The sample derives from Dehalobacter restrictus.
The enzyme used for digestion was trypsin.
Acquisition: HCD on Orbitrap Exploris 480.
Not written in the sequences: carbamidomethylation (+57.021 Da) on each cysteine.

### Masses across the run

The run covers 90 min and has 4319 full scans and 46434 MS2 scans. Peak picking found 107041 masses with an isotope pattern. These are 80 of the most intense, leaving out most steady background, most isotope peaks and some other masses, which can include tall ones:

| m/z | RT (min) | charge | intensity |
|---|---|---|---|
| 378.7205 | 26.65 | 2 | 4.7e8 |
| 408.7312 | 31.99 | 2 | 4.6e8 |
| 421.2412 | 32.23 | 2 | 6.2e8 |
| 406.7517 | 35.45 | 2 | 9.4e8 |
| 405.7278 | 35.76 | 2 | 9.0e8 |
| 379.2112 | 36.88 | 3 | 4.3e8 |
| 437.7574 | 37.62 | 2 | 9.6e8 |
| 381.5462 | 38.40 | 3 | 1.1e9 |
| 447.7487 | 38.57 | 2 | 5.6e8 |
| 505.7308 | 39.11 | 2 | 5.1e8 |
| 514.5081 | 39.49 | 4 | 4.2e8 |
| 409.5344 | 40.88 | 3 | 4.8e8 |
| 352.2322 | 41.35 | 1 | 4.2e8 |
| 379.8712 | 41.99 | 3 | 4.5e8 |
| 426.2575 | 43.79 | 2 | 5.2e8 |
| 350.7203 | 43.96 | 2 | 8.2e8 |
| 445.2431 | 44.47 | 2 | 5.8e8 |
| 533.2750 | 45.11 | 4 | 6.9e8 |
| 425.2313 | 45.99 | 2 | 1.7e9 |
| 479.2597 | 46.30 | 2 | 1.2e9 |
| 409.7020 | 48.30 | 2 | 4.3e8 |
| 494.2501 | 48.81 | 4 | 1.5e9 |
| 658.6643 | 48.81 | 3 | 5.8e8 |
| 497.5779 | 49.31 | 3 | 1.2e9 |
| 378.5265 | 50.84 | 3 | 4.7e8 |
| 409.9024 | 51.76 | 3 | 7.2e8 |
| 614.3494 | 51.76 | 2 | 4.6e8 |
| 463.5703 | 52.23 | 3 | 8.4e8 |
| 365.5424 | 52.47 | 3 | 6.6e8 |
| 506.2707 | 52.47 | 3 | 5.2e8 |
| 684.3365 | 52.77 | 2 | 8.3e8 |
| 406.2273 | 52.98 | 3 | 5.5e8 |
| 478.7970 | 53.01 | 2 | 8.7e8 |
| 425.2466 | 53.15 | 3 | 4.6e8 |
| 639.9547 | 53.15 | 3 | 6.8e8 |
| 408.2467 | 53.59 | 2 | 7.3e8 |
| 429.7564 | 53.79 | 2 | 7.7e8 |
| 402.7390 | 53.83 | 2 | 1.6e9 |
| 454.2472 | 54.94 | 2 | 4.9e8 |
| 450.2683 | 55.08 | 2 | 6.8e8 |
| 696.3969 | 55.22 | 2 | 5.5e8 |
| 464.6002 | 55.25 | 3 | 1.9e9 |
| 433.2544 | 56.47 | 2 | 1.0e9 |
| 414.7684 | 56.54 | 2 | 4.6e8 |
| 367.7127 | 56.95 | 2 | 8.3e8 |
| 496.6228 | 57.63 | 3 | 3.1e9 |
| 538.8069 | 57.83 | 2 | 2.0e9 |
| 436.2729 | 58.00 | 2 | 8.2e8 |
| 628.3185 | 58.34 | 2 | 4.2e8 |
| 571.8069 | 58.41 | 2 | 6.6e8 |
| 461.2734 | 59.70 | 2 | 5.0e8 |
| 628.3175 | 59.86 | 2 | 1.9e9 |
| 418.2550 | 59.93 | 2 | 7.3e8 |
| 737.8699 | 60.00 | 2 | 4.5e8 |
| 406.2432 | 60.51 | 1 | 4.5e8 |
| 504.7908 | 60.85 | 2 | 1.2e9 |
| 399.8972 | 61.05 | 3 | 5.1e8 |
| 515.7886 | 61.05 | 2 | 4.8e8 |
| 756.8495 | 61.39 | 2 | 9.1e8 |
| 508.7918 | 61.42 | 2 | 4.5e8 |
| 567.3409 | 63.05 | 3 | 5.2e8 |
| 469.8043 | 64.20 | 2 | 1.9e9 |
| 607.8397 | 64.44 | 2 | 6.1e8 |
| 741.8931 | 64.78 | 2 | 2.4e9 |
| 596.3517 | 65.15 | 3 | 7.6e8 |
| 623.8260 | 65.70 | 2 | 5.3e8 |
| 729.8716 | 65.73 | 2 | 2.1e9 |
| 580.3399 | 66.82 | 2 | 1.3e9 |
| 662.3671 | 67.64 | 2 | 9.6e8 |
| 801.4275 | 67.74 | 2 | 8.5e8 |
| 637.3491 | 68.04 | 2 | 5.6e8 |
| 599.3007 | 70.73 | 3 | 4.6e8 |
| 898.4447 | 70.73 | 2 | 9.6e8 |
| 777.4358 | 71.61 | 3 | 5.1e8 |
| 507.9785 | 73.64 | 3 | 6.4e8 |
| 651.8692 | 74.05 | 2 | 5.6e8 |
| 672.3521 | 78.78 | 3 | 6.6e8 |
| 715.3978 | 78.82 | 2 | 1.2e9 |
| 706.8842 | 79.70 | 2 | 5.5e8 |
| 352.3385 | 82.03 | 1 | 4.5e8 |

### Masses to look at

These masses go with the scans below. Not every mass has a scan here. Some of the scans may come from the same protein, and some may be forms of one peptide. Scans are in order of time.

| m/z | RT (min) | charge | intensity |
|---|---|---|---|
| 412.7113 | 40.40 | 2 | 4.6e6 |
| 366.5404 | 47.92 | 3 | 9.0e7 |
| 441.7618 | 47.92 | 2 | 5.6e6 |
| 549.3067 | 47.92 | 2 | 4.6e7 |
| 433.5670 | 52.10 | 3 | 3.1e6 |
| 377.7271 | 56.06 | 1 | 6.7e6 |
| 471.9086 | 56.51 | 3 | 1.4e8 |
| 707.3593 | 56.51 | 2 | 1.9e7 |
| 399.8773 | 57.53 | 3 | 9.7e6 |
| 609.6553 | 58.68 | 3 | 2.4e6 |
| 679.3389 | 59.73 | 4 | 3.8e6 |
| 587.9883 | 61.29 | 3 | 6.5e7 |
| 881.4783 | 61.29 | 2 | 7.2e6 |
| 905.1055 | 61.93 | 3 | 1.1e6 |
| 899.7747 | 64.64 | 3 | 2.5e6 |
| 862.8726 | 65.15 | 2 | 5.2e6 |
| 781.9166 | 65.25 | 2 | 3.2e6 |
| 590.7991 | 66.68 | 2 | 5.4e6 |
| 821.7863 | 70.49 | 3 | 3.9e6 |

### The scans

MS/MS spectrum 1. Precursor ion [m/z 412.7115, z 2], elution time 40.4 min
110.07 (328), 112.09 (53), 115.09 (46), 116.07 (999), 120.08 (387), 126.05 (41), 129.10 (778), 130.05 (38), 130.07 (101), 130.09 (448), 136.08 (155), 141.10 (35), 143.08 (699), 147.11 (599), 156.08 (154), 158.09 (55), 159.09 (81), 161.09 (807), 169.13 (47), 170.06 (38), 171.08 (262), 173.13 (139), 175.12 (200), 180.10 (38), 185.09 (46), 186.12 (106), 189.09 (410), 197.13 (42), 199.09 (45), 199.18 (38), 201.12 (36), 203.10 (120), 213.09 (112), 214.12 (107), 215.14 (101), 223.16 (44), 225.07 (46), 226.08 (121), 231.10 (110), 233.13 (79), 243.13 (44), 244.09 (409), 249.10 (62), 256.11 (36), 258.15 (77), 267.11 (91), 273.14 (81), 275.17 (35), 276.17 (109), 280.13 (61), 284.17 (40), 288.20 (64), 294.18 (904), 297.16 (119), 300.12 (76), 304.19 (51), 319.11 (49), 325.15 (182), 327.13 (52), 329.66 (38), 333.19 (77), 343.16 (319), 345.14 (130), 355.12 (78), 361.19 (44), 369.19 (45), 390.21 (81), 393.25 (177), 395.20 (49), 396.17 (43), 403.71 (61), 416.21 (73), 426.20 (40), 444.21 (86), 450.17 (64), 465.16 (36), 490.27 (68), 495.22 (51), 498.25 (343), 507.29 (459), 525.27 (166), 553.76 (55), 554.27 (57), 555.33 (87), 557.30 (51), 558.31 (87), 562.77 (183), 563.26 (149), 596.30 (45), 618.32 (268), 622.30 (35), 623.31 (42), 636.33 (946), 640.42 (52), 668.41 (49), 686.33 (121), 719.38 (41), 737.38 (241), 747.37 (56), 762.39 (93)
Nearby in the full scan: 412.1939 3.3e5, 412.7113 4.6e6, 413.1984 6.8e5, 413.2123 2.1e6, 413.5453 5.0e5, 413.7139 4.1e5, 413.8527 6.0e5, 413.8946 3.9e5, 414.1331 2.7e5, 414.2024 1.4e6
Marked peaks: 147.11 y1 +K; 294.18 y2 +F; 393.25 y3 +V; 507.29 y4 +N; 636.33 y5 +E; 737.38 y6 +T; 369.19 y6++; 189.09 b2 +ST; 129.10 y1-H2O; 130.09 y1-NH3; 276.17 y2-H2O; 490.27 y4-NH3; 618.32 y5-H2O; 719.38 y6-H2O; 171.08 b2-H2O; 300.12 b3-H2O; 161.09 a2; 403.71 precursor-H2O++; 325.15 int ENV-H2O; 327.13 int TEN-H2O; 343.16 int ENV; 345.14 int TEN; 361.19 int NVF; 444.21 int TENV; 120.08 imm(F)
Call: STENVFK
Posterior probability: 99%

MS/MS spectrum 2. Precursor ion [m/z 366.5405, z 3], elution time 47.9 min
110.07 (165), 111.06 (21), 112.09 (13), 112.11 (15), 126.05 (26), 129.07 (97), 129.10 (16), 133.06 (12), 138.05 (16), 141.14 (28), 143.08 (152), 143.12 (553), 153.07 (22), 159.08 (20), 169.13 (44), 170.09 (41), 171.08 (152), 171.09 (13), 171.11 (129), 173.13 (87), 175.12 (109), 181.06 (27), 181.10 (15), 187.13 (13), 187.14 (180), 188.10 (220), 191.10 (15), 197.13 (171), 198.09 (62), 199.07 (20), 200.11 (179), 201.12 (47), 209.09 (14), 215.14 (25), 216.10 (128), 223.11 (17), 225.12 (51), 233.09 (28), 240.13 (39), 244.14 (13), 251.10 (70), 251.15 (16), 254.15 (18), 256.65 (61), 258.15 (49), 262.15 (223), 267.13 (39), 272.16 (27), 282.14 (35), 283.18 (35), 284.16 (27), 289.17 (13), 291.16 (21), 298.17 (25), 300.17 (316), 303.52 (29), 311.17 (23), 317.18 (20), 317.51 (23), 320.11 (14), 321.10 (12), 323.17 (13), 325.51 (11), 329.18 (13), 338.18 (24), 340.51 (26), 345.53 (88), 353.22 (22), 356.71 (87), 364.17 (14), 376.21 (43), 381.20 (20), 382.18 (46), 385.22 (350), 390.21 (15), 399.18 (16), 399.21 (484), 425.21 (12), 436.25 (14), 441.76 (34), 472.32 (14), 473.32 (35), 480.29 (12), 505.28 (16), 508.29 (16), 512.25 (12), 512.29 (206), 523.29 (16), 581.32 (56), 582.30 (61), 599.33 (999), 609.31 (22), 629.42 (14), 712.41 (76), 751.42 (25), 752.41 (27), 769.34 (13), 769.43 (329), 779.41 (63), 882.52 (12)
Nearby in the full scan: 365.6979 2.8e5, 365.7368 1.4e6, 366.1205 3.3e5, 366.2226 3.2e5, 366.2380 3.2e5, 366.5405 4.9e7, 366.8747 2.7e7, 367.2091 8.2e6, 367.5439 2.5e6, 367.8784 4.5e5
Marked peaks: 175.12 y1 +R; 262.15 y2 +S; 399.21 y3 +H; 200.11 y3++; 512.29 y4 +L; 256.65 y4++; 599.33 y5 +S; 300.17 y5++; 712.41 y6 +I; 356.71 y6++; 769.43 y7 +G; 385.22 y7++; 882.52 y8 +L; 441.76 y8++; 216.10 b2 +NT; 329.18 b3 +L; 244.14 y2-H2O; 381.20 y3-H2O; 382.18 y3-NH3; 191.10 y3-H2O++; 581.32 y5-H2O; 582.30 y5-NH3; 291.16 y5-H2O++; 751.42 y7-H2O; 376.21 y7-H2O++; 198.09 b2-H2O; 199.07 b2-NH3; 311.17 b3-H2O; 188.10 a2; 143.12 int LG-CO; 171.11 int LG; 173.13 int IS-CO; 187.14 int TL-CO; 197.13 int TL-H2O; 201.12 int IS; 215.14 int TL; 240.13 int GIS-H2O; 251.15 int LH; 254.15 int TLG-H2O; 258.15 int GIS; 272.16 int TLG; 338.18 int SLH; 425.21 int SLHS; 110.07 imm(H); 112.09 imm(R-NH3)
Call: NTLGISLHSR
Posterior probability: 99%

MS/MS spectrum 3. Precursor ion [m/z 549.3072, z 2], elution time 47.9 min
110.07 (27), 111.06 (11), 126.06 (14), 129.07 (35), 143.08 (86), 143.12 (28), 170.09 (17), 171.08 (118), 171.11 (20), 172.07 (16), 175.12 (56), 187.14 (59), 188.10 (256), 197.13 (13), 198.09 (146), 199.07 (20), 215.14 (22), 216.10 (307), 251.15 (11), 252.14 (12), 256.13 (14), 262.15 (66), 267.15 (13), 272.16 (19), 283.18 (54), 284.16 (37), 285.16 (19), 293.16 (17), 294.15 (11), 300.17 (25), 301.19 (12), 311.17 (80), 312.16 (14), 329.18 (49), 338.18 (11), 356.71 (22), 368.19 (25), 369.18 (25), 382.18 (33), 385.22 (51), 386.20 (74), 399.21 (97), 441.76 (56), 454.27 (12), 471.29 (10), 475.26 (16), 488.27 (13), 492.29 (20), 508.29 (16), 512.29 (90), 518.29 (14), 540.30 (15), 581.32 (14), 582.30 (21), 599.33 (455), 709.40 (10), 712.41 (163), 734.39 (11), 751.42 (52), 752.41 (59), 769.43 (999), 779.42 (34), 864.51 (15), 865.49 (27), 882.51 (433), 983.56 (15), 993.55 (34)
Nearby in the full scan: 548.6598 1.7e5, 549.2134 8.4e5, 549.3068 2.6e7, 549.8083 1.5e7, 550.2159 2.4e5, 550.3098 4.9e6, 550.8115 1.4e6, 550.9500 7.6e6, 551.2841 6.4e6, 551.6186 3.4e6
The same neutral mass as scan 2, in a different charge state and at about the same time. The peaks in common include that scan's y5, y5++, y6, y6++, y7, y7++, y8 and y8++.
Marked peaks: 175.12 y1 +R; 262.15 y2 +S; 399.21 y3 +H; 512.29 y4 +L; 599.33 y5 +S; 300.17 y5++; 712.41 y6 +I; 356.71 y6++; 769.43 y7 +G; 385.22 y7++; 882.51 y8 +L; 441.76 y8++; 983.56 y9 +T; 492.29 y9++; 216.10 b2 +NT; 329.18 b3 +L; 386.20 b4 +G; 382.18 y3-NH3; 581.32 y5-H2O; 582.30 y5-NH3; 751.42 y7-H2O; 752.41 y7-NH3; 864.51 y8-H2O; 865.49 y8-NH3; 198.09 b2-H2O; 199.07 b2-NH3; 311.17 b3-H2O; 312.16 b3-NH3; 368.19 b4-H2O; 369.18 b4-NH3; 188.10 a2; 301.19 a3; 540.30 precursor-H2O++; 143.12 int LG-CO; 171.11 int LG; 187.14 int TL-CO; 197.13 int TL-H2O; 215.14 int TL; 251.15 int LH; 272.16 int TLG; 338.18 int SLH; 110.07 imm(H)
Call: NTLGISLHSR
Posterior probability: 99%

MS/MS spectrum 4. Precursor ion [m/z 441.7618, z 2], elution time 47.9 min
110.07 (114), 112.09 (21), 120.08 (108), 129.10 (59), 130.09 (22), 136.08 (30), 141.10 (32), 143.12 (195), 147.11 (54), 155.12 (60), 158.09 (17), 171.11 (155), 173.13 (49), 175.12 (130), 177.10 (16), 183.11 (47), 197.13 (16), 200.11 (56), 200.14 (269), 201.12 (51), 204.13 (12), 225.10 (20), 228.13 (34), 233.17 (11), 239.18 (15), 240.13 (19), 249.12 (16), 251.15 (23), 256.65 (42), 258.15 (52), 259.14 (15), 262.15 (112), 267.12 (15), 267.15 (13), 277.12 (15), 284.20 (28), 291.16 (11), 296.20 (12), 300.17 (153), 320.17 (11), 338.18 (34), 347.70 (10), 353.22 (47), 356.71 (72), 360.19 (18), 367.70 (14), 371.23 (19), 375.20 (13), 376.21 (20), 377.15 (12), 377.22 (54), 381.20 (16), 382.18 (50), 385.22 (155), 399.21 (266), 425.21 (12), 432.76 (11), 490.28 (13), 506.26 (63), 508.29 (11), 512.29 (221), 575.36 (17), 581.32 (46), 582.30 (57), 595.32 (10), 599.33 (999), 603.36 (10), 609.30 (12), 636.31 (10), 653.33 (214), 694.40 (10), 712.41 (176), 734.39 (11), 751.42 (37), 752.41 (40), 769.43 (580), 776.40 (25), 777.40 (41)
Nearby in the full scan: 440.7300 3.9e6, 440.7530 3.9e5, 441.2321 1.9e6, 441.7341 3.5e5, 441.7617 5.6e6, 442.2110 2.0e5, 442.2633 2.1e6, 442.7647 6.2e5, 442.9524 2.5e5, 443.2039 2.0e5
Compared with scan 2, this peptide measures about 215.09 Da lighter. The two peak together, so the shorter may have broken off the longer in the ion source. Shared peaks include that scan's y4, y4++, y5, y5++, y6, y6++, y7 and y7++.
Marked peaks: 175.12 y1 +R; 262.15 y2 +S; 399.21 y3 +H; 512.29 y4 +L; 256.65 y4++; 599.33 y5 +S; 300.17 y5++; 712.41 y6 +I; 356.71 y6++; 769.43 y7 +G; 385.22 y7++; 171.11 b2 +LG; 284.20 b3 +I; 371.23 b4 +S; 158.09 y1-NH3; 381.20 y3-H2O; 382.18 y3-NH3; 581.32 y5-H2O; 582.30 y5-NH3; 291.16 y5-H2O++; 694.40 y6-H2O; 347.70 y6-H2O++; 751.42 y7-H2O; 752.41 y7-NH3; 376.21 y7-H2O++; 353.22 b4-H2O; 603.36 b6-H2O; 143.12 a2; 432.76 precursor-H2O++; 173.13 int IS-CO; 183.11 int IS-H2O; 201.12 int IS; 225.10 int HS; 240.13 int GIS-H2O; 251.15 int LH; 258.15 int GIS; 320.17 int SLH-H2O; 338.18 int SLH; 425.21 int SLHS; 110.07 imm(H); 112.09 imm(R-NH3)
Call: LGISLHSR
Posterior probability: 99%

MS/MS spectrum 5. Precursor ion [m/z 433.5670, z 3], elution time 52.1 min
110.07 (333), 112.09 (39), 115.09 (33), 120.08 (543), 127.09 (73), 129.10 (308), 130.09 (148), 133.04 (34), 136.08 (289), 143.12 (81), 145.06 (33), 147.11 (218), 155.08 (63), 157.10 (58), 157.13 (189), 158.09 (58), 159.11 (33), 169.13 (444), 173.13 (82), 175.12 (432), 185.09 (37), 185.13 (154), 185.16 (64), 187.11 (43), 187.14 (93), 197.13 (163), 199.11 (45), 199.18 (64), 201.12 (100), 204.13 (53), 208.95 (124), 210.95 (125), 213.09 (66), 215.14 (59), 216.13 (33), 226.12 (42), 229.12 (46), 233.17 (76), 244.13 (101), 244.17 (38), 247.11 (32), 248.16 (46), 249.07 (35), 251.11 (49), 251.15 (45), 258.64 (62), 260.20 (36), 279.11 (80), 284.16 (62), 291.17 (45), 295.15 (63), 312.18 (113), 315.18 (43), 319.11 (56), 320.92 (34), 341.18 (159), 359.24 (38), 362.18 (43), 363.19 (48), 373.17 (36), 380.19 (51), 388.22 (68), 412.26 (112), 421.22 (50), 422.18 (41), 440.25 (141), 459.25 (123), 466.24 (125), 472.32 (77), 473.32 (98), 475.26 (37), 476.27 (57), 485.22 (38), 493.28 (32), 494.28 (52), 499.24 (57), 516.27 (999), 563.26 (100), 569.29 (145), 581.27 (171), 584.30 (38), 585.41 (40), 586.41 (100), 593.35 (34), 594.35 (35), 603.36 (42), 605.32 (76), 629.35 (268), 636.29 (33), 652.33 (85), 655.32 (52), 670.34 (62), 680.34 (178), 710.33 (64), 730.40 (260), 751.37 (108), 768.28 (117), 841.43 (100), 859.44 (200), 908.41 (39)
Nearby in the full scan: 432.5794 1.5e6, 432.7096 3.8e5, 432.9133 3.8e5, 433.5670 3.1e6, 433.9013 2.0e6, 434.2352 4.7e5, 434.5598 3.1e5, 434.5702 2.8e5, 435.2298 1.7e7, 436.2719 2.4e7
Marked peaks: 175.12 y1 +R; 312.18 y2 +H; 459.25 y3 +F; 516.27 y4 +G; 258.64 y4++; 629.35 y5 +L; 315.18 y5++; 730.40 y6 +T; 859.44 y7 +E; 197.13 b2 +PV; 284.16 b3 +S; 341.18 b4 +G; 440.25 b5 +V; 569.29 b6 +E; 670.34 b7 +T; 158.09 y1-NH3; 295.15 y2-NH3; 499.24 y4-NH3; 841.43 y7-H2O; 421.22 y7-H2O++; 652.33 b7-H2O; 169.13 a2; 412.26 a5; 129.10 int GV-CO; 145.06 int SG; 157.10 int GV; 159.11 int VS-CO; 187.11 int VS; 187.14 int TL-CO; 201.12 int VE-CO; 215.14 int TL; 226.12 int VSG-H2O; 229.12 int VE; 244.13 int VSG; 373.17 int SGVE; 110.07 imm(H); 112.09 imm(R-NH3); 120.08 imm(F)
Call: PVSGVETLGFHR
Posterior probability: 99%

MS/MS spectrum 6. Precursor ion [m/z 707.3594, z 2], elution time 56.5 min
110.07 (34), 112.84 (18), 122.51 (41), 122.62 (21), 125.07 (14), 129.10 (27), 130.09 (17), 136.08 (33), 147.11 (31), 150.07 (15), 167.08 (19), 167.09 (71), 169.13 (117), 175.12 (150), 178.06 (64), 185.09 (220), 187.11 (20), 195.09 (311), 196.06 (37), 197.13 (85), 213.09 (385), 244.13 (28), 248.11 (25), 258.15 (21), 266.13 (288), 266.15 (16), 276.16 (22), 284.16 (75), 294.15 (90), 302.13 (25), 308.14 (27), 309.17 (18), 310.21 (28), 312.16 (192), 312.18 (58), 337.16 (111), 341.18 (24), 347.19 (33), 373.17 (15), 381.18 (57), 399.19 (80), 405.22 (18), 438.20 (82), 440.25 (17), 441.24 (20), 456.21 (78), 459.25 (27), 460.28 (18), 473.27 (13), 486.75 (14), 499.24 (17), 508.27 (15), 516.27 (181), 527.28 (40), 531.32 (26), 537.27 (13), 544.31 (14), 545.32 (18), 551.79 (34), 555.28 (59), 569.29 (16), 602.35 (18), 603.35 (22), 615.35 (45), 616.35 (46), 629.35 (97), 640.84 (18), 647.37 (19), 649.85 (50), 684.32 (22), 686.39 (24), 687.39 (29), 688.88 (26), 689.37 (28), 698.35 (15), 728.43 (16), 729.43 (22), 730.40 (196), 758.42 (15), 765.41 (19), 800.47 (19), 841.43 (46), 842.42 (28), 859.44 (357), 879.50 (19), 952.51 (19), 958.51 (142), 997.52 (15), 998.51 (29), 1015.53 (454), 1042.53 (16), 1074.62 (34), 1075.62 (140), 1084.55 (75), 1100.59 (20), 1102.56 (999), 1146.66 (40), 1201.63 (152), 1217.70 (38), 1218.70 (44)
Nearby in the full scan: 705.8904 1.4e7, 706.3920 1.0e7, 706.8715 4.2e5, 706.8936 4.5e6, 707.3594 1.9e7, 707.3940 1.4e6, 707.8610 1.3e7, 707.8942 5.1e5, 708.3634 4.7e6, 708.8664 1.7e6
Compared with scan 5, the neutral mass is about 115.03 Da heavier. Recurring here: scan 5's y1, y2, y3, y4, y5, y6 and y7. Shifted by that mass: scan 5's b2 to 312.16 (b3 here), b3 to 399.19 (b4 here), b4 to 456.21 (b5 here), b5 to 555.28 (b6 here), b6 to 684.32 (b7 here).
Marked peaks: 175.12 y1 +R; 312.18 y2 +H; 459.25 y3 +F; 516.27 y4 +G; 629.35 y5 +L; 730.40 y6 +T; 859.44 y7 +E; 958.51 y8 +V; 1015.53 y9 +G; 508.27 y9++; 1102.56 y10 +S; 551.79 y10++; 1201.63 y11 +V; 649.85 y12++ +P; 213.09 b2 +DP; 312.16 b3 +V; 399.19 b4 +S; 456.21 b5 +G; 555.28 b6 +V; 684.32 b7 +E; 441.24 y3-H2O; 499.24 y4-NH3; 841.43 y7-H2O; 842.42 y7-NH3; 997.52 y9-H2O; 998.51 y9-NH3; 640.84 y12-H2O++; 294.15 b3-H2O; 381.18 b4-H2O; 438.20 b5-H2O; 537.27 b6-H2O; 185.09 a2; 284.16 a3; 527.28 a6; 698.35 precursor-H2O++; 169.13 int PV-CO; 187.11 int VS; 197.13 int PV; 244.13 int VSG; 341.18 int PVSG; 373.17 int SGVE; 440.25 int PVSGV; 569.29 int PVSGVE; 110.07 imm(H)
Call: DPVSGVETLGFHR
Posterior probability: 99%
Likely also present: GHAAPVLYAALAEK, charge 2, m/z 705.89; its peaks: 147.11 y1; 195.09 b2; 266.13 b3; 276.16 y2; 337.16 b4; 347.19 y3; 460.28 y4; 531.32 y5; 602.35 y6; 765.41 y7; 1074.62 y10

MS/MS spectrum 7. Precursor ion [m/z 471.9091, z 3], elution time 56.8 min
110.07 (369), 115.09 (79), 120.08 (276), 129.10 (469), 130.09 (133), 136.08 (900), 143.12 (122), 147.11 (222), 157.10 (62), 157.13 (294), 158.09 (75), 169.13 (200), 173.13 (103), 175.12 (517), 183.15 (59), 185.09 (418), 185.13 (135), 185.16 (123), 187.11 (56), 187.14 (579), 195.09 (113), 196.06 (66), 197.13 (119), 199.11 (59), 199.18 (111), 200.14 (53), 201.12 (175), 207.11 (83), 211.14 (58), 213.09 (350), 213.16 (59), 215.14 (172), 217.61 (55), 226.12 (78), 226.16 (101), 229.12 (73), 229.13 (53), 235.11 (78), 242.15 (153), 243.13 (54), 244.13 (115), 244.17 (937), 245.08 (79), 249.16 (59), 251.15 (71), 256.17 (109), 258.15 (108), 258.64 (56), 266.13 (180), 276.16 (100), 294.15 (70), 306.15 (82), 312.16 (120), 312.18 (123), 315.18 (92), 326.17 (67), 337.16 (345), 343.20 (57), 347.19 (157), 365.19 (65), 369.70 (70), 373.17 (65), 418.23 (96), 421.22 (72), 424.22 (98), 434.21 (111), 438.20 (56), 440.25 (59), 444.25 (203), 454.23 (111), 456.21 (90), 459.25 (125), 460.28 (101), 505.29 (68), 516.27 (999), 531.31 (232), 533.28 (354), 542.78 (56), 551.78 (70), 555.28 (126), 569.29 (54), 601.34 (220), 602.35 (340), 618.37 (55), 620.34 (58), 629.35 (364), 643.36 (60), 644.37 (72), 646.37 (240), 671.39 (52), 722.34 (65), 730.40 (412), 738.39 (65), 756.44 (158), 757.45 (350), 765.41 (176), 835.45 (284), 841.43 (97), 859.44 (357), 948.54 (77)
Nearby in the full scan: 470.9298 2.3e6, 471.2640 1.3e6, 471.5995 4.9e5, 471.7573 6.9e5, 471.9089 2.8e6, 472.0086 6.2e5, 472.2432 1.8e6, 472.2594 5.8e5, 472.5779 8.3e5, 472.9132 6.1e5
The same neutral mass as scan 6, at another charge and at about the same time. Shared peaks include that scan's y1, y2, y3, y4, y5, y6, y7 and y10++.
Marked peaks: 175.12 y1 +R; 312.18 y2 +H; 459.25 y3 +F; 516.27 y4 +G; 258.64 y4++; 629.35 y5 +L; 315.18 y5++; 730.40 y6 +T; 859.44 y7 +E; 551.78 y10++ +SGV; 213.09 b2 +DP; 312.16 b3 +V; 456.21 b5 +SG; 555.28 b6 +V; 158.09 y1-NH3; 841.43 y7-H2O; 421.22 y7-H2O++; 542.78 y10-H2O++; 294.15 b3-H2O; 438.20 b5-H2O; 185.09 a2; 226.12 int VSG-H2O; 244.13 int VSG; 343.20 int VSGV; 373.17 int SGVE; 440.25 int PVSGV; 569.29 int PVSGVE; 110.07 imm(H); 120.08 imm(F)
Call: DPVSGVETLGFHR
Posterior probability: 99%
Likely also present: GHAAPVLYAALAEK, charge 3, m/z 470.93; its peaks: 147.11 y1; 195.09 b2; 266.13 b3; 276.16 y2; 337.16 b4; 347.19 y3; 434.21 b5; 531.31 y5; 533.28 b6; 602.35 y6; 646.37 b7; 765.41 y7

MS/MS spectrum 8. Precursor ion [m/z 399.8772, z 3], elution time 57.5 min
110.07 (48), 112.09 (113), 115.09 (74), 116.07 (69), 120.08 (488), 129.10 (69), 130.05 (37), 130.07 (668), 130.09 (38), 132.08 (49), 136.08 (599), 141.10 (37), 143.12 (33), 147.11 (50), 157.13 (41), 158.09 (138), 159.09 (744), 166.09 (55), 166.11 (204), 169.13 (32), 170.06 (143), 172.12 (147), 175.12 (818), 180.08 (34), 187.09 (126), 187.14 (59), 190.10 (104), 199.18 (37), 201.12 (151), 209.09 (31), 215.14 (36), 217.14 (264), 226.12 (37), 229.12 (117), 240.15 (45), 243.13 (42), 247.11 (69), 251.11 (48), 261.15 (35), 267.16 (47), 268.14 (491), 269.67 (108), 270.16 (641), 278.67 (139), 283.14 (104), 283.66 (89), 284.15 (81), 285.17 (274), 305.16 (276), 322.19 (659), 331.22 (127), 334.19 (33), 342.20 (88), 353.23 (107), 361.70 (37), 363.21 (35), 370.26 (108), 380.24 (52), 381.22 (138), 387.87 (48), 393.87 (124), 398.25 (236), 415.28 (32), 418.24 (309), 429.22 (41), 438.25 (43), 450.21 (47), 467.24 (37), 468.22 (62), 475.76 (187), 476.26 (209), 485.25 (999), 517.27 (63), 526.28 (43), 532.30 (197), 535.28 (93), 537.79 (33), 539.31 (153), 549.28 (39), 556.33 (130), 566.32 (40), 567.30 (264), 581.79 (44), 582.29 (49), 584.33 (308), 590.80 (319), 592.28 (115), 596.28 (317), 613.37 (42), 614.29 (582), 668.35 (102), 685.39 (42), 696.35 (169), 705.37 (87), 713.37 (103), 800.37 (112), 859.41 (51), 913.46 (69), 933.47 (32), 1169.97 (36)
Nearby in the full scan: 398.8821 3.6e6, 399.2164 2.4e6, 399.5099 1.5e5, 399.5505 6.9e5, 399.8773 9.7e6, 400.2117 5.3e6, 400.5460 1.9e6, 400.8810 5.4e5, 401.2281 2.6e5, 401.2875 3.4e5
Marked peaks: 175.12 y1 +R; 322.19 y2 +F; 485.25 y3 +Y; 243.13 y3++; 614.29 y4 +E; 800.37 y5 +W; 913.46 y6 +L; 535.28 y7++ +R; 285.17 b2 +QR; 398.25 b3 +L; 584.33 b4 +W; 713.37 b5 +E; 158.09 y1-NH3; 305.16 y2-NH3; 467.24 y3-H2O; 468.22 y3-NH3; 596.28 y4-H2O; 526.28 y7-H2O++; 267.16 b2-H2O; 268.14 b2-NH3; 380.24 b3-H2O; 381.22 b3-NH3; 566.32 b4-H2O; 567.30 b4-NH3; 283.66 b4-H2O++; 284.15 b4-NH3++; 696.35 b5-NH3; 859.41 b6-NH3; 370.26 a3; 556.33 a4; 393.87 precursor-H2O+++; 112.09 imm(R-NH3); 120.08 imm(F); 136.08 imm(Y); 159.09 imm(W)
Call: QRLWEYFR
Posterior probability: 99%

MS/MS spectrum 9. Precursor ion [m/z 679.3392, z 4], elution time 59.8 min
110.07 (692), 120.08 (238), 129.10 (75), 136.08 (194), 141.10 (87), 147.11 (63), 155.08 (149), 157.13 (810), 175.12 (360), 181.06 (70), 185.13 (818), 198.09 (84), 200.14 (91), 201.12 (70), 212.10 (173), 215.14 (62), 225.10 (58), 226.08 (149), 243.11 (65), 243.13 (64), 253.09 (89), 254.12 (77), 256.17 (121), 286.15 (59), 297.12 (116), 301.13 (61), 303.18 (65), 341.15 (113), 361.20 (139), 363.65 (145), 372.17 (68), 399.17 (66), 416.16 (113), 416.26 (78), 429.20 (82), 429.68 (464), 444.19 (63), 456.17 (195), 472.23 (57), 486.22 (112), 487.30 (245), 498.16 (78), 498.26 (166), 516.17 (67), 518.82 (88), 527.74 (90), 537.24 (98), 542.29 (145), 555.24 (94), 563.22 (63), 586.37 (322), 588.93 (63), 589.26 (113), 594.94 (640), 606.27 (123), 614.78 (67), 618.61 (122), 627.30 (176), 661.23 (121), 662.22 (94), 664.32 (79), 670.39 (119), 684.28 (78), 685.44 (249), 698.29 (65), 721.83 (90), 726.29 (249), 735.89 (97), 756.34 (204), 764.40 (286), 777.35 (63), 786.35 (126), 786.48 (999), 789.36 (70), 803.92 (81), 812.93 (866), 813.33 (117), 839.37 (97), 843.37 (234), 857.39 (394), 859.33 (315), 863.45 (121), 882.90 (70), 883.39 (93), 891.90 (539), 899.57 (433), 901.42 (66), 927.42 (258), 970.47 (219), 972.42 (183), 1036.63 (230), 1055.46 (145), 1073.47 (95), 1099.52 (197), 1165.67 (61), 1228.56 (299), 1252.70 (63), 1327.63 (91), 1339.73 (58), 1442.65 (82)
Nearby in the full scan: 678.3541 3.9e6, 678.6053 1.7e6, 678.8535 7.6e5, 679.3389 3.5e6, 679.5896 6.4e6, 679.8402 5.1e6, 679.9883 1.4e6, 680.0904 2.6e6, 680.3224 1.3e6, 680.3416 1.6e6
Marked peaks: 175.12 y1 +R; 303.18 y2 +Q; 416.26 y3 +I; 487.30 y4 +A; 586.37 y5 +V; 685.44 y6 +V; 786.48 y7 +T; 899.57 y8 +I; 1036.63 y9 +H; 518.82 y9++; 1165.67 y10 +E; 1252.70 y11 +S; 1339.73 y12 +S; 735.89 y13++ +M; 764.40 y14++ +G; 812.93 y15++ +P; 542.29 y15+++; 863.45 y16++ +T; 243.11 b2 +QN; 803.92 y15-H2O++; 225.10 b2-H2O; 226.08 b2-NH3; 297.12 b3-NH3; 444.19 b4-NH3; 606.27 b5-H2O; 372.17 b6-H2O++; 859.33 b7-NH3; 429.68 b7-H2O++; 972.42 b8-NH3; 486.22 b8-H2O++; 1073.47 b9-NH3; 537.24 b9-NH3++; 286.15 a3; 155.08 int PG; 201.12 int TV; 215.14 int LT; 253.09 int HD; 301.13 int YH; 416.16 int YHD; 563.22 int FYHD; 110.07 imm(H); 120.08 imm(F); 136.08 imm(Y)
Call: QNAFYHDLTPGMSSEHITVVAIQR
Posterior probability: 99%
Likely also present: ALAPNEDVEELTEEHWR, charge 3, m/z 679.99; its peaks: 185.13 b2; 256.17 b3; 361.20 y2; 498.26 y3; 627.30 y4; 756.34 y5; 857.39 y6; 970.47 y7; 1099.52 y8; 1228.56 y9; 1327.63 y10; 1442.65 y11

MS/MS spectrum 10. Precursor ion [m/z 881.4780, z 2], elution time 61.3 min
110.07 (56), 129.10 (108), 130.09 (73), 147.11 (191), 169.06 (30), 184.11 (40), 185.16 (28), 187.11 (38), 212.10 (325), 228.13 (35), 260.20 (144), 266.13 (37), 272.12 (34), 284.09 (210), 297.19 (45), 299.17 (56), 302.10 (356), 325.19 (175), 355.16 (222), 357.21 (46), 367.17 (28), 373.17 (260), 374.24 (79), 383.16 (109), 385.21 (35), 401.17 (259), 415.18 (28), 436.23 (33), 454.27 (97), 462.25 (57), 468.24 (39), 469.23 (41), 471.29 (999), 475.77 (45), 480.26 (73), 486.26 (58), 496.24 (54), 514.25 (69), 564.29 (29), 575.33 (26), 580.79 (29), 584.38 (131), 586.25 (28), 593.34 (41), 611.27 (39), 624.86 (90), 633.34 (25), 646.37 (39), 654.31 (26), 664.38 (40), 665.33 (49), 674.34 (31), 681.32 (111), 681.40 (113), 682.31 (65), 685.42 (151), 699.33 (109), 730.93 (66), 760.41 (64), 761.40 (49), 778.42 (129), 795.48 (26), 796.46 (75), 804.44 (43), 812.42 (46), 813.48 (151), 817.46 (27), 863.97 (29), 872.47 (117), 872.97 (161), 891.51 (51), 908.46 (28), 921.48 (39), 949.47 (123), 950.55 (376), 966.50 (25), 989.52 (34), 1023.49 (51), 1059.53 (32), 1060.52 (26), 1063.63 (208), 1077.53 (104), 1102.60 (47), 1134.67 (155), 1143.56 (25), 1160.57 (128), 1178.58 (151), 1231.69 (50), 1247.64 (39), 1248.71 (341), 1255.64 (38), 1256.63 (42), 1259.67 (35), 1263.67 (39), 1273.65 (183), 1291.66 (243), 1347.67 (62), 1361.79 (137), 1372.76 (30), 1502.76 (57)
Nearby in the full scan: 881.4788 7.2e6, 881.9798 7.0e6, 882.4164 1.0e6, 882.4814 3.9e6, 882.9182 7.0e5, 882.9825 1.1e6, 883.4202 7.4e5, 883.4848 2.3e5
Marked peaks: 147.11 y1 +K; 260.20 y2 +I; 374.24 y3 +N; 471.29 y4 +P; 584.38 y5 +L; 685.42 y6 +T; 813.48 y7 +Q; 950.55 y8 +H; 475.77 y8++; 1063.63 y9 +L; 1134.67 y10 +A; 1248.71 y11 +N; 624.86 y11++; 1361.79 y12 +L; 681.40 y12++; 730.93 y13++ +V; 302.10 b3 +EGD; 401.17 b4 +V; 514.25 b5 +L; 699.33 b7 +NA; 812.42 b8 +L; 949.47 b9 +H; 1077.53 b10 +Q; 1178.58 b11 +T; 1291.66 b12 +L; 1502.76 b14 +PN; 129.10 y1-H2O; 130.09 y1-NH3; 357.21 y3-NH3; 454.27 y4-NH3; 795.48 y7-H2O; 796.46 y7-NH3; 1231.69 y11-NH3; 169.06 b2-H2O; 284.09 b3-H2O; 383.16 b4-H2O; 496.24 b5-H2O; 611.27 b6-NH3; 681.32 b7-H2O; 682.31 b7-NH3; 1059.53 b10-H2O; 1060.52 b10-NH3; 1160.57 b11-H2O; 580.79 b11-H2O++; 1273.65 b12-H2O; 373.17 a4; 486.26 a5; 921.48 a9; 1263.67 a12; 872.47 precursor-H2O++; 872.97 precursor-NH3++; 184.11 int PN-CO; 212.10 int PN; 228.13 int LN; 266.13 int HQ; 272.12 int GDV; 299.17 int LNA; 325.19 int LPN; 367.17 int HQT; 385.21 int GDVL; 436.23 int NALH; 480.26 int LHQT; 110.07 imm(H)
Call: EGDVLNALHQTLPNIK
Posterior probability: 99%
Likely also present: EGETPNIDFQAAVNMK, charge 2, m/z 882.42; its peaks: 633.34 y6; 761.40 y7; 908.46 y8; 1023.49 y9; 1347.67 y12

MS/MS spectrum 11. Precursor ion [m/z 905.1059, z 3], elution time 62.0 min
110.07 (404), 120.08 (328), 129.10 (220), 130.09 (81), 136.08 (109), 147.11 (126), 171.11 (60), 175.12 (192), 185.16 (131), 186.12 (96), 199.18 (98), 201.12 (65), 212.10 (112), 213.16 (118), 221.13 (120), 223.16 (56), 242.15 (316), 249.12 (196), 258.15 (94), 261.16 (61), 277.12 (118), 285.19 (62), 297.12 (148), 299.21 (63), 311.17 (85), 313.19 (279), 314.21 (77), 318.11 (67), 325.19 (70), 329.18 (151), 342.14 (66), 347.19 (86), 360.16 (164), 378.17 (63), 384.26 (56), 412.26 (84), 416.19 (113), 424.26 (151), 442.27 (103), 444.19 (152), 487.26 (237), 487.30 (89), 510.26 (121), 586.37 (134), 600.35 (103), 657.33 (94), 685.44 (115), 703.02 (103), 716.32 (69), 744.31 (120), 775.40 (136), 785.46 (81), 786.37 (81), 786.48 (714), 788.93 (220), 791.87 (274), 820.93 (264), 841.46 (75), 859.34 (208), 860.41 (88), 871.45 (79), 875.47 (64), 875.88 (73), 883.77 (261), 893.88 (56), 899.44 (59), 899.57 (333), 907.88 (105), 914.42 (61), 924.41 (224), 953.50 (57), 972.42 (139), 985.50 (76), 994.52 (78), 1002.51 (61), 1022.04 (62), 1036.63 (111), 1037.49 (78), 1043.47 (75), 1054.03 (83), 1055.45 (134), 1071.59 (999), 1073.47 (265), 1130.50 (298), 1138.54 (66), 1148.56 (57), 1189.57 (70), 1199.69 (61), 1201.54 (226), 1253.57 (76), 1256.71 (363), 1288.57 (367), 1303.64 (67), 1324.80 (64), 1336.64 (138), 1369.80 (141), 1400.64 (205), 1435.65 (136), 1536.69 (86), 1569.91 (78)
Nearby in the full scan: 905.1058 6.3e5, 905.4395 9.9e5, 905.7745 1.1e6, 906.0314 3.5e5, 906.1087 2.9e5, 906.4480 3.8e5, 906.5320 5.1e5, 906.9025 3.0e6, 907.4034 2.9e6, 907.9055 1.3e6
Against scan 9, this peptide measures about 1.03 Da lighter. The peaks in common include that scan's y1, y4, y5, y7, y8 and y9.
Marked peaks: 175.12 y1 +R; 487.30 y4 +AIQ; 586.37 y5 +V; 786.48 y7 +TV; 899.57 y8 +I; 1036.63 y9 +H; 820.93 y15++; 871.45 y16++ +T; 985.50 y18++ +DL; 1054.03 y19++ +H; 297.12 b3 +[-17.0265]-QNA; 444.19 b4 +F; 744.31 b6 +YH; 859.34 b7 +D; 972.42 b8 +L; 1073.47 b9 +T; 907.88 b16++; 788.93 y15-CH4SO++; 953.50 y18-CH4SO++; 1022.04 y19-CH4SO++; 1055.45 b9-H2O; 416.19 a4; 716.32 a6; 883.77 precursor-CH4SO+++; 313.19 int AIQ; 314.21 int ITV; 412.26 int VAIQ; 110.07 imm(H); 120.08 imm(F); 136.08 imm(Y)
Call: [-17.0265]-QNAFYHDLTPGM[+15.9949]SSEHITVVAIQR
Posterior probability: 99%

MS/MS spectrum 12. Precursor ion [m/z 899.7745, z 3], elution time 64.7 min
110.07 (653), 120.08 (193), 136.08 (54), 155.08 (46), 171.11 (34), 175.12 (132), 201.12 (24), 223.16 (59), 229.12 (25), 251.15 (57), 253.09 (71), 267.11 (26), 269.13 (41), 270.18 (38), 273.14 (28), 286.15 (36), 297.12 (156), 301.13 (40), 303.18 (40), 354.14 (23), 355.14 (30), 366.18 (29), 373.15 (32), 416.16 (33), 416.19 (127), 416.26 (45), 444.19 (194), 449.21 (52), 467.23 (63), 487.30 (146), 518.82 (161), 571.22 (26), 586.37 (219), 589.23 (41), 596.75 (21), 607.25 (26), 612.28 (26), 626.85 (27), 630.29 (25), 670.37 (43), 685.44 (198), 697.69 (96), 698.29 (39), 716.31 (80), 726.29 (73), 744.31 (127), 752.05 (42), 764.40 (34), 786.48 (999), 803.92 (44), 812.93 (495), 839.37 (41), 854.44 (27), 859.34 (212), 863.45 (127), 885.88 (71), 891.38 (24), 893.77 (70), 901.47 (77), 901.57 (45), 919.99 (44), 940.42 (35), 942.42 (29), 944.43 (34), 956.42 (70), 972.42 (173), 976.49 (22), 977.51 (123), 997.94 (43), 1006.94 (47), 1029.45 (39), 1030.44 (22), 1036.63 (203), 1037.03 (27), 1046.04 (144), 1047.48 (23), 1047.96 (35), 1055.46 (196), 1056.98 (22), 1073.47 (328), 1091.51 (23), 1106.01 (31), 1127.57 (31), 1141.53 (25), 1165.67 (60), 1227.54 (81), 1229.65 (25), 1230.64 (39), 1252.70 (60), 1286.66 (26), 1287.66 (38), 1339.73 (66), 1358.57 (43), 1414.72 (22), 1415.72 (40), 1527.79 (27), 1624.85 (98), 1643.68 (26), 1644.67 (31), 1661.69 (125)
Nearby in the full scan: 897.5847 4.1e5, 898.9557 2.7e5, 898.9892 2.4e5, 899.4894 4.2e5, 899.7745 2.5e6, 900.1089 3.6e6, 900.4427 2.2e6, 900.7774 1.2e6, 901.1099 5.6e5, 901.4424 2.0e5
Relative to scan 11, this peptide measures about 15.99 Da lighter. The peaks in common include scan 11's b7, b8, b9, y1, y4, y5, y7 and y9. Shifted by that mass, divided by the ion's charge: that scan's y15++ to 812.93, y16++ to 863.45, y18++ to 977.51, y19++ to 1046.04.
Marked peaks: 175.12 y1 +R; 303.18 y2 +Q; 416.26 y3 +I; 487.30 y4 +A; 586.37 y5 +V; 685.44 y6 +V; 786.48 y7 +T; 1036.63 y9 +HI; 518.82 y9++; 1165.67 y10 +E; 1252.70 y11 +S; 626.85 y11++; 1339.73 y12 +S; 670.37 y12++; 1527.79 y14 +GM; 764.40 y14++; 1624.85 y15 +P; 812.93 y15++; 863.45 y16++ +T; 919.99 y17++ +L; 977.51 y18++ +D; 1046.04 y19++ +H; 1127.57 y20++ +Y; 297.12 b3 +[-17.0265]-QNA; 444.19 b4 +F; 607.25 b5 +Y; 744.31 b6 +H; 859.34 b7 +D; 972.42 b8 +L; 1073.47 b9 +T; 1227.54 b11 +PG; 1661.69 b15; 956.42 b17++ +HI; 1006.94 b18++ +T; 1106.01 b20++ +VV; 1141.53 b21++ +A; 286.15 y2-NH3; 803.92 y15-H2O++; 854.44 y16-H2O++; 1037.03 y19-H2O++; 1055.46 b9-H2O; 1643.68 b15-H2O; 1644.67 b15-NH3; 997.94 b18-H2O++; 1047.48 b19-H2O++; 1047.96 b19-NH3++; 269.13 a3; 416.19 a4; 716.31 a6; 944.43 a8; 893.77 precursor-H2O+++; 155.08 int PG; 171.11 int VA; 201.12 int TV; 223.16 int HI-CO; 229.12 int DL; 251.15 int HI; 253.09 int HD; 267.11 int EH; 270.18 int VVA; 273.14 int YH-CO; 301.13 int YH; 354.14 int SEH; 366.18 int HDL; 373.15 int PGMS; 416.16 int YHD; 467.23 int HDLT; 589.23 int PGMSSE; 110.07 imm(H); 120.08 imm(F); 136.08 imm(Y)
Call: [-17.0265]-QNAFYHDLTPGMSSEHITVVAIQR
Posterior probability: 99%

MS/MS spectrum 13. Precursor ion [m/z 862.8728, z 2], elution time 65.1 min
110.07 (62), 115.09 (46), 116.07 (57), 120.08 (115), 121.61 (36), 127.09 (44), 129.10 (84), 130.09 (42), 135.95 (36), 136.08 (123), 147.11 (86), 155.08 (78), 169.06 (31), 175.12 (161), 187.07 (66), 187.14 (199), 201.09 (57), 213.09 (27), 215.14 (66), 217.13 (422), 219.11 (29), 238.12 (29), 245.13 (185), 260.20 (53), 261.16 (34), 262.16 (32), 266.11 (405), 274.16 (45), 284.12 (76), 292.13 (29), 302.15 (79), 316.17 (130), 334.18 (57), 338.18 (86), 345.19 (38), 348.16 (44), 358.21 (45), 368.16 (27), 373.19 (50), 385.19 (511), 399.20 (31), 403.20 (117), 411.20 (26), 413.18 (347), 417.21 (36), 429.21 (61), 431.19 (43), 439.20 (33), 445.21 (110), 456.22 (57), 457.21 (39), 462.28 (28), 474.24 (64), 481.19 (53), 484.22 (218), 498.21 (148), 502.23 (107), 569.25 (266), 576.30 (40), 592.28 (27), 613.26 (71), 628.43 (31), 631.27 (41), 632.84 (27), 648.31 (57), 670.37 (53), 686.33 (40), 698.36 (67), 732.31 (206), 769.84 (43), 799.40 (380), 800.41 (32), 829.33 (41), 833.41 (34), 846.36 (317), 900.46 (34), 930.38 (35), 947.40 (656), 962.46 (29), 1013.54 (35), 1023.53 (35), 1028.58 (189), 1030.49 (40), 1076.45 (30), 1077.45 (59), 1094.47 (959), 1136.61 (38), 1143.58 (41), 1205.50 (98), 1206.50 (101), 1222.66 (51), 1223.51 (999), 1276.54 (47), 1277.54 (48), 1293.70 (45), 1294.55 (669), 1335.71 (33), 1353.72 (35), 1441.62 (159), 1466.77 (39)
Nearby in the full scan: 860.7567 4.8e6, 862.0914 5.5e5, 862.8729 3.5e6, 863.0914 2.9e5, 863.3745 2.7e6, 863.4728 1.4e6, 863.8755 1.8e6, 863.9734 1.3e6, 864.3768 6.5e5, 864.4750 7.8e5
Marked peaks: 175.12 y1 +R; 338.18 y2 +Y; 498.21 y3 +C; 569.25 y4 +A; 732.31 y5 +Y; 846.36 y6 +N; 947.40 y7 +T; 1094.47 y8 +F; 1223.51 y9 +E; 1294.55 y10 +A; 1441.62 y11 +F; 769.84 y12++ +P; 187.07 b2 +EG; 284.12 b3 +P; 431.19 b4 +F; 502.23 b5 +A; 631.27 b6 +E; 481.19 y3-NH3; 829.33 y6-NH3; 930.38 y7-NH3; 1077.45 y8-NH3; 1205.50 y9-H2O; 1206.50 y9-NH3; 1276.54 y10-H2O; 1277.54 y10-NH3; 169.06 b2-H2O; 266.11 b3-H2O; 413.18 b4-H2O; 484.22 b5-H2O; 613.26 b6-H2O; 403.20 a4; 474.24 a5; 127.09 int GP-CO; 155.08 int GP; 201.09 int AE; 217.13 int PF-CO; 219.11 int FA; 245.13 int PF; 302.15 int GPF; 316.17 int PFA; 348.16 int FAE; 373.19 int GPFA; 445.21 int PFAE; 592.28 int PFAEF; 120.08 imm(F); 136.08 imm(Y)
Call: EGPFAEFTNYACYR
Posterior probability: 99%

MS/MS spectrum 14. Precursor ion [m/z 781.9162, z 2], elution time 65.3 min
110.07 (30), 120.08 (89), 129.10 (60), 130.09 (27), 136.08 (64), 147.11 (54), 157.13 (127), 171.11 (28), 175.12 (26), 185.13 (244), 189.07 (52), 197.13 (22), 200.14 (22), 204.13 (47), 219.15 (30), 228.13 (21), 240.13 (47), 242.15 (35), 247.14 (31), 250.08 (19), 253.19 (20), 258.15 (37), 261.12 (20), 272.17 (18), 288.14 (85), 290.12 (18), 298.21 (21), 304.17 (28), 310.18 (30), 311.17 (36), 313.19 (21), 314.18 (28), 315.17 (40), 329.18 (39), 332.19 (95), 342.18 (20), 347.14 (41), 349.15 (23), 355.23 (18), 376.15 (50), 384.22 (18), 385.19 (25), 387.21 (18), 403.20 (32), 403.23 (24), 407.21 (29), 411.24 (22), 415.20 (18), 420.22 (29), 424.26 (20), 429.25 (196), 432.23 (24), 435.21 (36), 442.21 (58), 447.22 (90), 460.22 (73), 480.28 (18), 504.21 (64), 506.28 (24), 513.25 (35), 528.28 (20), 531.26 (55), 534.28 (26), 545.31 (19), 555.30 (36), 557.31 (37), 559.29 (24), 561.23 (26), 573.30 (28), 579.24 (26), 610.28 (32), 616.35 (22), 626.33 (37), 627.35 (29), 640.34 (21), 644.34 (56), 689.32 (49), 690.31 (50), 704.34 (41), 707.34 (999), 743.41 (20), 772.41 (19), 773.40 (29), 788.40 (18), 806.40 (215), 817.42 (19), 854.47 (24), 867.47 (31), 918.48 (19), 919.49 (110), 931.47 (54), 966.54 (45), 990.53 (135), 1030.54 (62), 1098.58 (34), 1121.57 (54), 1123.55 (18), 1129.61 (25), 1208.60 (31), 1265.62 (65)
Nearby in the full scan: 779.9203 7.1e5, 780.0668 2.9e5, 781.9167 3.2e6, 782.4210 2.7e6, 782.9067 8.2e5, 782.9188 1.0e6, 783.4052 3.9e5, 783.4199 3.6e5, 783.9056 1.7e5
Marked peaks: 147.11 y1 +K; 204.13 y2 +G; 332.19 y3 +Q; 447.22 y4 +D; 610.28 y5 +Y; 707.34 y6 +P; 806.40 y7 +V; 919.49 y8 +L; 990.53 y9 +A; 1121.57 y10 +M; 1208.60 y11 +S; 1265.62 y12 +G; 185.13 b2 +IA; 298.21 b3 +L; 355.23 b4 +G; 573.30 b6 +SM; 644.34 b7 +A; 129.10 y1-H2O; 130.09 y1-NH3; 314.18 y3-H2O; 315.17 y3-NH3; 689.32 y6-H2O; 690.31 y6-NH3; 788.40 y7-H2O; 424.26 b5-H2O; 555.30 b6-H2O; 626.33 b7-H2O; 157.13 a2; 545.31 a6; 616.35 a7; 773.40 precursor-NH3++; 171.11 int LG; 197.13 int VP; 240.13 int LGS-H2O; 242.15 int ALG; 258.15 int LGS; 261.12 int PY; 290.12 int SMA; 329.18 int ALGS; 347.14 int GSMA; 376.15 int PYD; 403.20 int SMAL; 504.21 int PYDQ; 561.23 int PYDQG; 136.08 imm(Y)
Call: IALGSMALVPYDQGK
Posterior probability: 99%

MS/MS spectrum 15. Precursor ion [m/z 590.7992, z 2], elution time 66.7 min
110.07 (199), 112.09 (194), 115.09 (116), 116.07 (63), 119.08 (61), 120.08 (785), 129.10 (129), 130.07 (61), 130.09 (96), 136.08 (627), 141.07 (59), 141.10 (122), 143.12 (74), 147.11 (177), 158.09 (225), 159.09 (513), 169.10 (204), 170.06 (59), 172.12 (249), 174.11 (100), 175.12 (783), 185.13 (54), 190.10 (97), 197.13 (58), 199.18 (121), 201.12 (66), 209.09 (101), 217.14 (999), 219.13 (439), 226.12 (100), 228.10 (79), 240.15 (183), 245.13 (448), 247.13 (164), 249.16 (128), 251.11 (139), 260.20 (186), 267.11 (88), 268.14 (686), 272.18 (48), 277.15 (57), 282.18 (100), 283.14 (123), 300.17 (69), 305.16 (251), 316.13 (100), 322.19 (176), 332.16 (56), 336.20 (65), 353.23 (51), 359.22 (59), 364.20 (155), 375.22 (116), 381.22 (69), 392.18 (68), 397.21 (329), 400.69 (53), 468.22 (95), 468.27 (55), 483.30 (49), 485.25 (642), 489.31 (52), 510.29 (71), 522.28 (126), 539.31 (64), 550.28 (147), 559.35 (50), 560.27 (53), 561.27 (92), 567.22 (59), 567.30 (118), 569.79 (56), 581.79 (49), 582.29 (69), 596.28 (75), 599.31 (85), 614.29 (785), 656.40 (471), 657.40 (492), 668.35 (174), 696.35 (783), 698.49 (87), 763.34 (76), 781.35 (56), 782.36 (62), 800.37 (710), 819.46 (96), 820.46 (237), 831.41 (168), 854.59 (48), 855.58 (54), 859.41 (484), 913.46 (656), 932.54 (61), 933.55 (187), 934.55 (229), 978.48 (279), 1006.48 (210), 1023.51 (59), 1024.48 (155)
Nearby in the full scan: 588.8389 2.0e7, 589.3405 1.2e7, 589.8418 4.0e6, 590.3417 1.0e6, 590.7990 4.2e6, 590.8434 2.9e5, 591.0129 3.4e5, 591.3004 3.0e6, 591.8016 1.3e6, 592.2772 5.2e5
Relative to scan 8, the neutral mass is about 17.03 Da lighter. Recurring here: scan 8's y1, y2, y3, y4, y5 and y6. Moved by the same mass: that scan's b2 to 268.14, b3 to 381.22, b4 to 567.30, b5 to 696.35.
Marked peaks: 175.12 y1 +R; 322.19 y2 +F; 485.25 y3 +Y; 614.29 y4 +E; 800.37 y5 +W; 400.69 y5++; 913.46 y6 +L; 268.14 b2 +[-17.0265]-QR; 381.22 b3 +L; 567.30 b4 +W; 696.35 b5 +E; 859.41 b6 +Y; 1006.48 b7 +F; 158.09 y1-NH3; 305.16 y2-NH3; 468.22 y3-NH3; 596.28 y4-H2O; 782.36 y5-H2O; 392.18 y5-NH3++; 251.11 b2-NH3; 364.20 b3-NH3; 550.28 b4-NH3; 240.15 a2; 353.23 a3; 539.31 a4; 668.35 a5; 831.41 a6; 978.48 a7; 581.79 precursor-H2O++; 582.29 precursor-NH3++; 272.18 int LW-CO; 300.17 int LW; 316.13 int WE; 112.09 imm(R-NH3); 120.08 imm(F); 136.08 imm(Y); 159.09 imm(W)
Call: [-17.0265]-QRLWEYFR
Posterior probability: 99%

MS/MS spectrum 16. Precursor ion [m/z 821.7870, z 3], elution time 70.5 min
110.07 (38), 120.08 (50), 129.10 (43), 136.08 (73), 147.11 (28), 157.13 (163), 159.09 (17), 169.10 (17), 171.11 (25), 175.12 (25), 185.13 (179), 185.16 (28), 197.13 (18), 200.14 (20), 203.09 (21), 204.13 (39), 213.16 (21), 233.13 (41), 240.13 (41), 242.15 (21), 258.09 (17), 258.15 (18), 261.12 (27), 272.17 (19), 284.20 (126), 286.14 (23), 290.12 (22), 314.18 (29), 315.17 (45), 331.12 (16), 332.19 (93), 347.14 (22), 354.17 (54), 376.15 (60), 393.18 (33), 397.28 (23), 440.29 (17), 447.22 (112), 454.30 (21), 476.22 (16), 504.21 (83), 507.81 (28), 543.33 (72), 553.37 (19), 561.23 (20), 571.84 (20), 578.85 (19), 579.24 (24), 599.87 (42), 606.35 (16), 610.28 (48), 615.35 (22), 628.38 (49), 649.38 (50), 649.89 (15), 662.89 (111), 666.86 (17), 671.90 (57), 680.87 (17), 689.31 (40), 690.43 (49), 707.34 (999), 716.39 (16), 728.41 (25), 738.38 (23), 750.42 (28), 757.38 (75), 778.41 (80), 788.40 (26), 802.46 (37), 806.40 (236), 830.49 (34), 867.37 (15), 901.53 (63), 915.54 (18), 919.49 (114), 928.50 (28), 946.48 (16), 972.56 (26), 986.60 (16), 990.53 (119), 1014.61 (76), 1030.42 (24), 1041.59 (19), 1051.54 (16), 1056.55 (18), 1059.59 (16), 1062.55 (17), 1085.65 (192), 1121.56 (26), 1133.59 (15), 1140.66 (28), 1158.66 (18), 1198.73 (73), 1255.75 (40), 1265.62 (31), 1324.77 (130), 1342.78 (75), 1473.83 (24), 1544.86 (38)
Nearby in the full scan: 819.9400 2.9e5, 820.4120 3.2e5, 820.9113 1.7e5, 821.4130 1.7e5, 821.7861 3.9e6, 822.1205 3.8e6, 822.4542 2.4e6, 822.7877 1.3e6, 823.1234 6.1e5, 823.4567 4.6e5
Against scan 14, the neutral mass is about 900.52 Da heavier. Shared peaks include scan 14's y4, y5, y6, y7, y8, y9, y10 and y12. Moved by the same mass: scan 14's b2 to 1085.65 (b11 here), b3 to 1198.73 (b12 here), b4 to 1255.75 (b13 here), b6 to 1473.83 (b15 here), b7 to 1544.86 (b16 here).
Marked peaks: 147.11 y1 +K; 204.13 y2 +G; 332.19 y3 +Q; 447.22 y4 +D; 610.28 y5 +Y; 707.34 y6 +P; 354.17 y6++; 806.40 y7 +V; 919.49 y8 +L; 990.53 y9 +A; 1121.56 y10 +M; 1265.62 y12 +GS; 185.13 b2 +AI; 284.20 b3 +V; 397.28 b4 +I; 454.30 b5 +G; 553.37 b6 +V; 690.43 b7 +H; 901.53 b9 +PN; 1014.61 b10 +I; 507.81 b10++; 1085.65 b11 +A; 543.33 b11++; 1198.73 b12 +L; 599.87 b12++; 1255.75 b13 +G; 628.38 b13++; 1342.78 b14 +S; 671.90 b14++; 1473.83 b15 +M; 1544.86 b16 +A; 129.10 y1-H2O; 314.18 y3-H2O; 315.17 y3-NH3; 788.40 y7-H2O; 1324.77 b14-H2O; 662.89 b14-H2O++; 728.41 b15-H2O++; 157.13 a2; 171.11 int IG; 185.16 int IV-CO; 197.13 int VP; 203.09 int MA; 213.16 int IV; 233.13 int PY-CO; 240.13 int LGS-H2O; 242.15 int ALG; 258.15 int LGS; 261.12 int PY; 290.12 int SMA; 347.14 int GSMA; 376.15 int PYD; 504.21 int PYDQ; 561.23 int PYDQG; 110.07 imm(H); 136.08 imm(Y)
Call: AIVIGVHPNIALGSMALVPYDQGK
Posterior probability: 99%

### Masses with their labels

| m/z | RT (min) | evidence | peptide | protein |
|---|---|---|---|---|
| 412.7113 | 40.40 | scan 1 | STENVFK | UbiD family decarboxylase (A0A857DJ56) |
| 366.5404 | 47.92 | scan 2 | NTLGISLHSR | UbiD family decarboxylase (A0A857DJ56) |
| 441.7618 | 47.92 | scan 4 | LGISLHSR | UbiD family decarboxylase (A0A857DJ56) |
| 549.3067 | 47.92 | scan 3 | NTLGISLHSR | UbiD family decarboxylase (A0A857DJ56) |
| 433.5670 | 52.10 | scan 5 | PVSGVETLGFHR | UbiD family decarboxylase (A0A857DJ56) |
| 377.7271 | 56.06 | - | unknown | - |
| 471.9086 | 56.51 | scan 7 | DPVSGVETLGFHR | UbiD family decarboxylase (A0A857DJ56) |
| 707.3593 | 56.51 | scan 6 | DPVSGVETLGFHR | UbiD family decarboxylase (A0A857DJ56) |
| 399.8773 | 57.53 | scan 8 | QRLWEYFR | UbiD family decarboxylase (A0A857DJ56) |
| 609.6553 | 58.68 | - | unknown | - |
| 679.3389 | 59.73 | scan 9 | QNAFYHDLTPGMSSEHITVVAIQR | UbiD family decarboxylase (A0A857DJ56) |
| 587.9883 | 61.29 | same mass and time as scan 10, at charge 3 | EGDVLNALHQTLPNIK | UbiD family decarboxylase (A0A857DJ56) |
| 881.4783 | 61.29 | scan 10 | EGDVLNALHQTLPNIK | UbiD family decarboxylase (A0A857DJ56) |
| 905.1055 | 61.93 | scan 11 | [-17.0265]-QNAFYHDLTPGM[+15.9949]SSEHITVVAIQR | UbiD family decarboxylase (A0A857DJ56) |
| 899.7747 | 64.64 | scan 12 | [-17.0265]-QNAFYHDLTPGMSSEHITVVAIQR | UbiD family decarboxylase (A0A857DJ56) |
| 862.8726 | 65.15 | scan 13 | EGPFAEFTNYACYR | UbiD family decarboxylase (A0A857DJ56) |
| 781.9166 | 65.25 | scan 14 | IALGSMALVPYDQGK | UbiD family decarboxylase (A0A857DJ56) |
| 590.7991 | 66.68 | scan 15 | [-17.0265]-QRLWEYFR | UbiD family decarboxylase (A0A857DJ56) |
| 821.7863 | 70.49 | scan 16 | AIVIGVHPNIALGSMALVPYDQGK | UbiD family decarboxylase (A0A857DJ56) |

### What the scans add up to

- Scans 1, 2, 3, 4, 5, 6, 7, 8, 9, 10, 11, 12, 13, 14, 15 and 16: 11 peptides of UbiD family decarboxylase (GQ588_10250, A0A857DJ56). These scans cover residues 142-154, 161-178, 190-213, 257-277 and 285-324 of its 455 residues.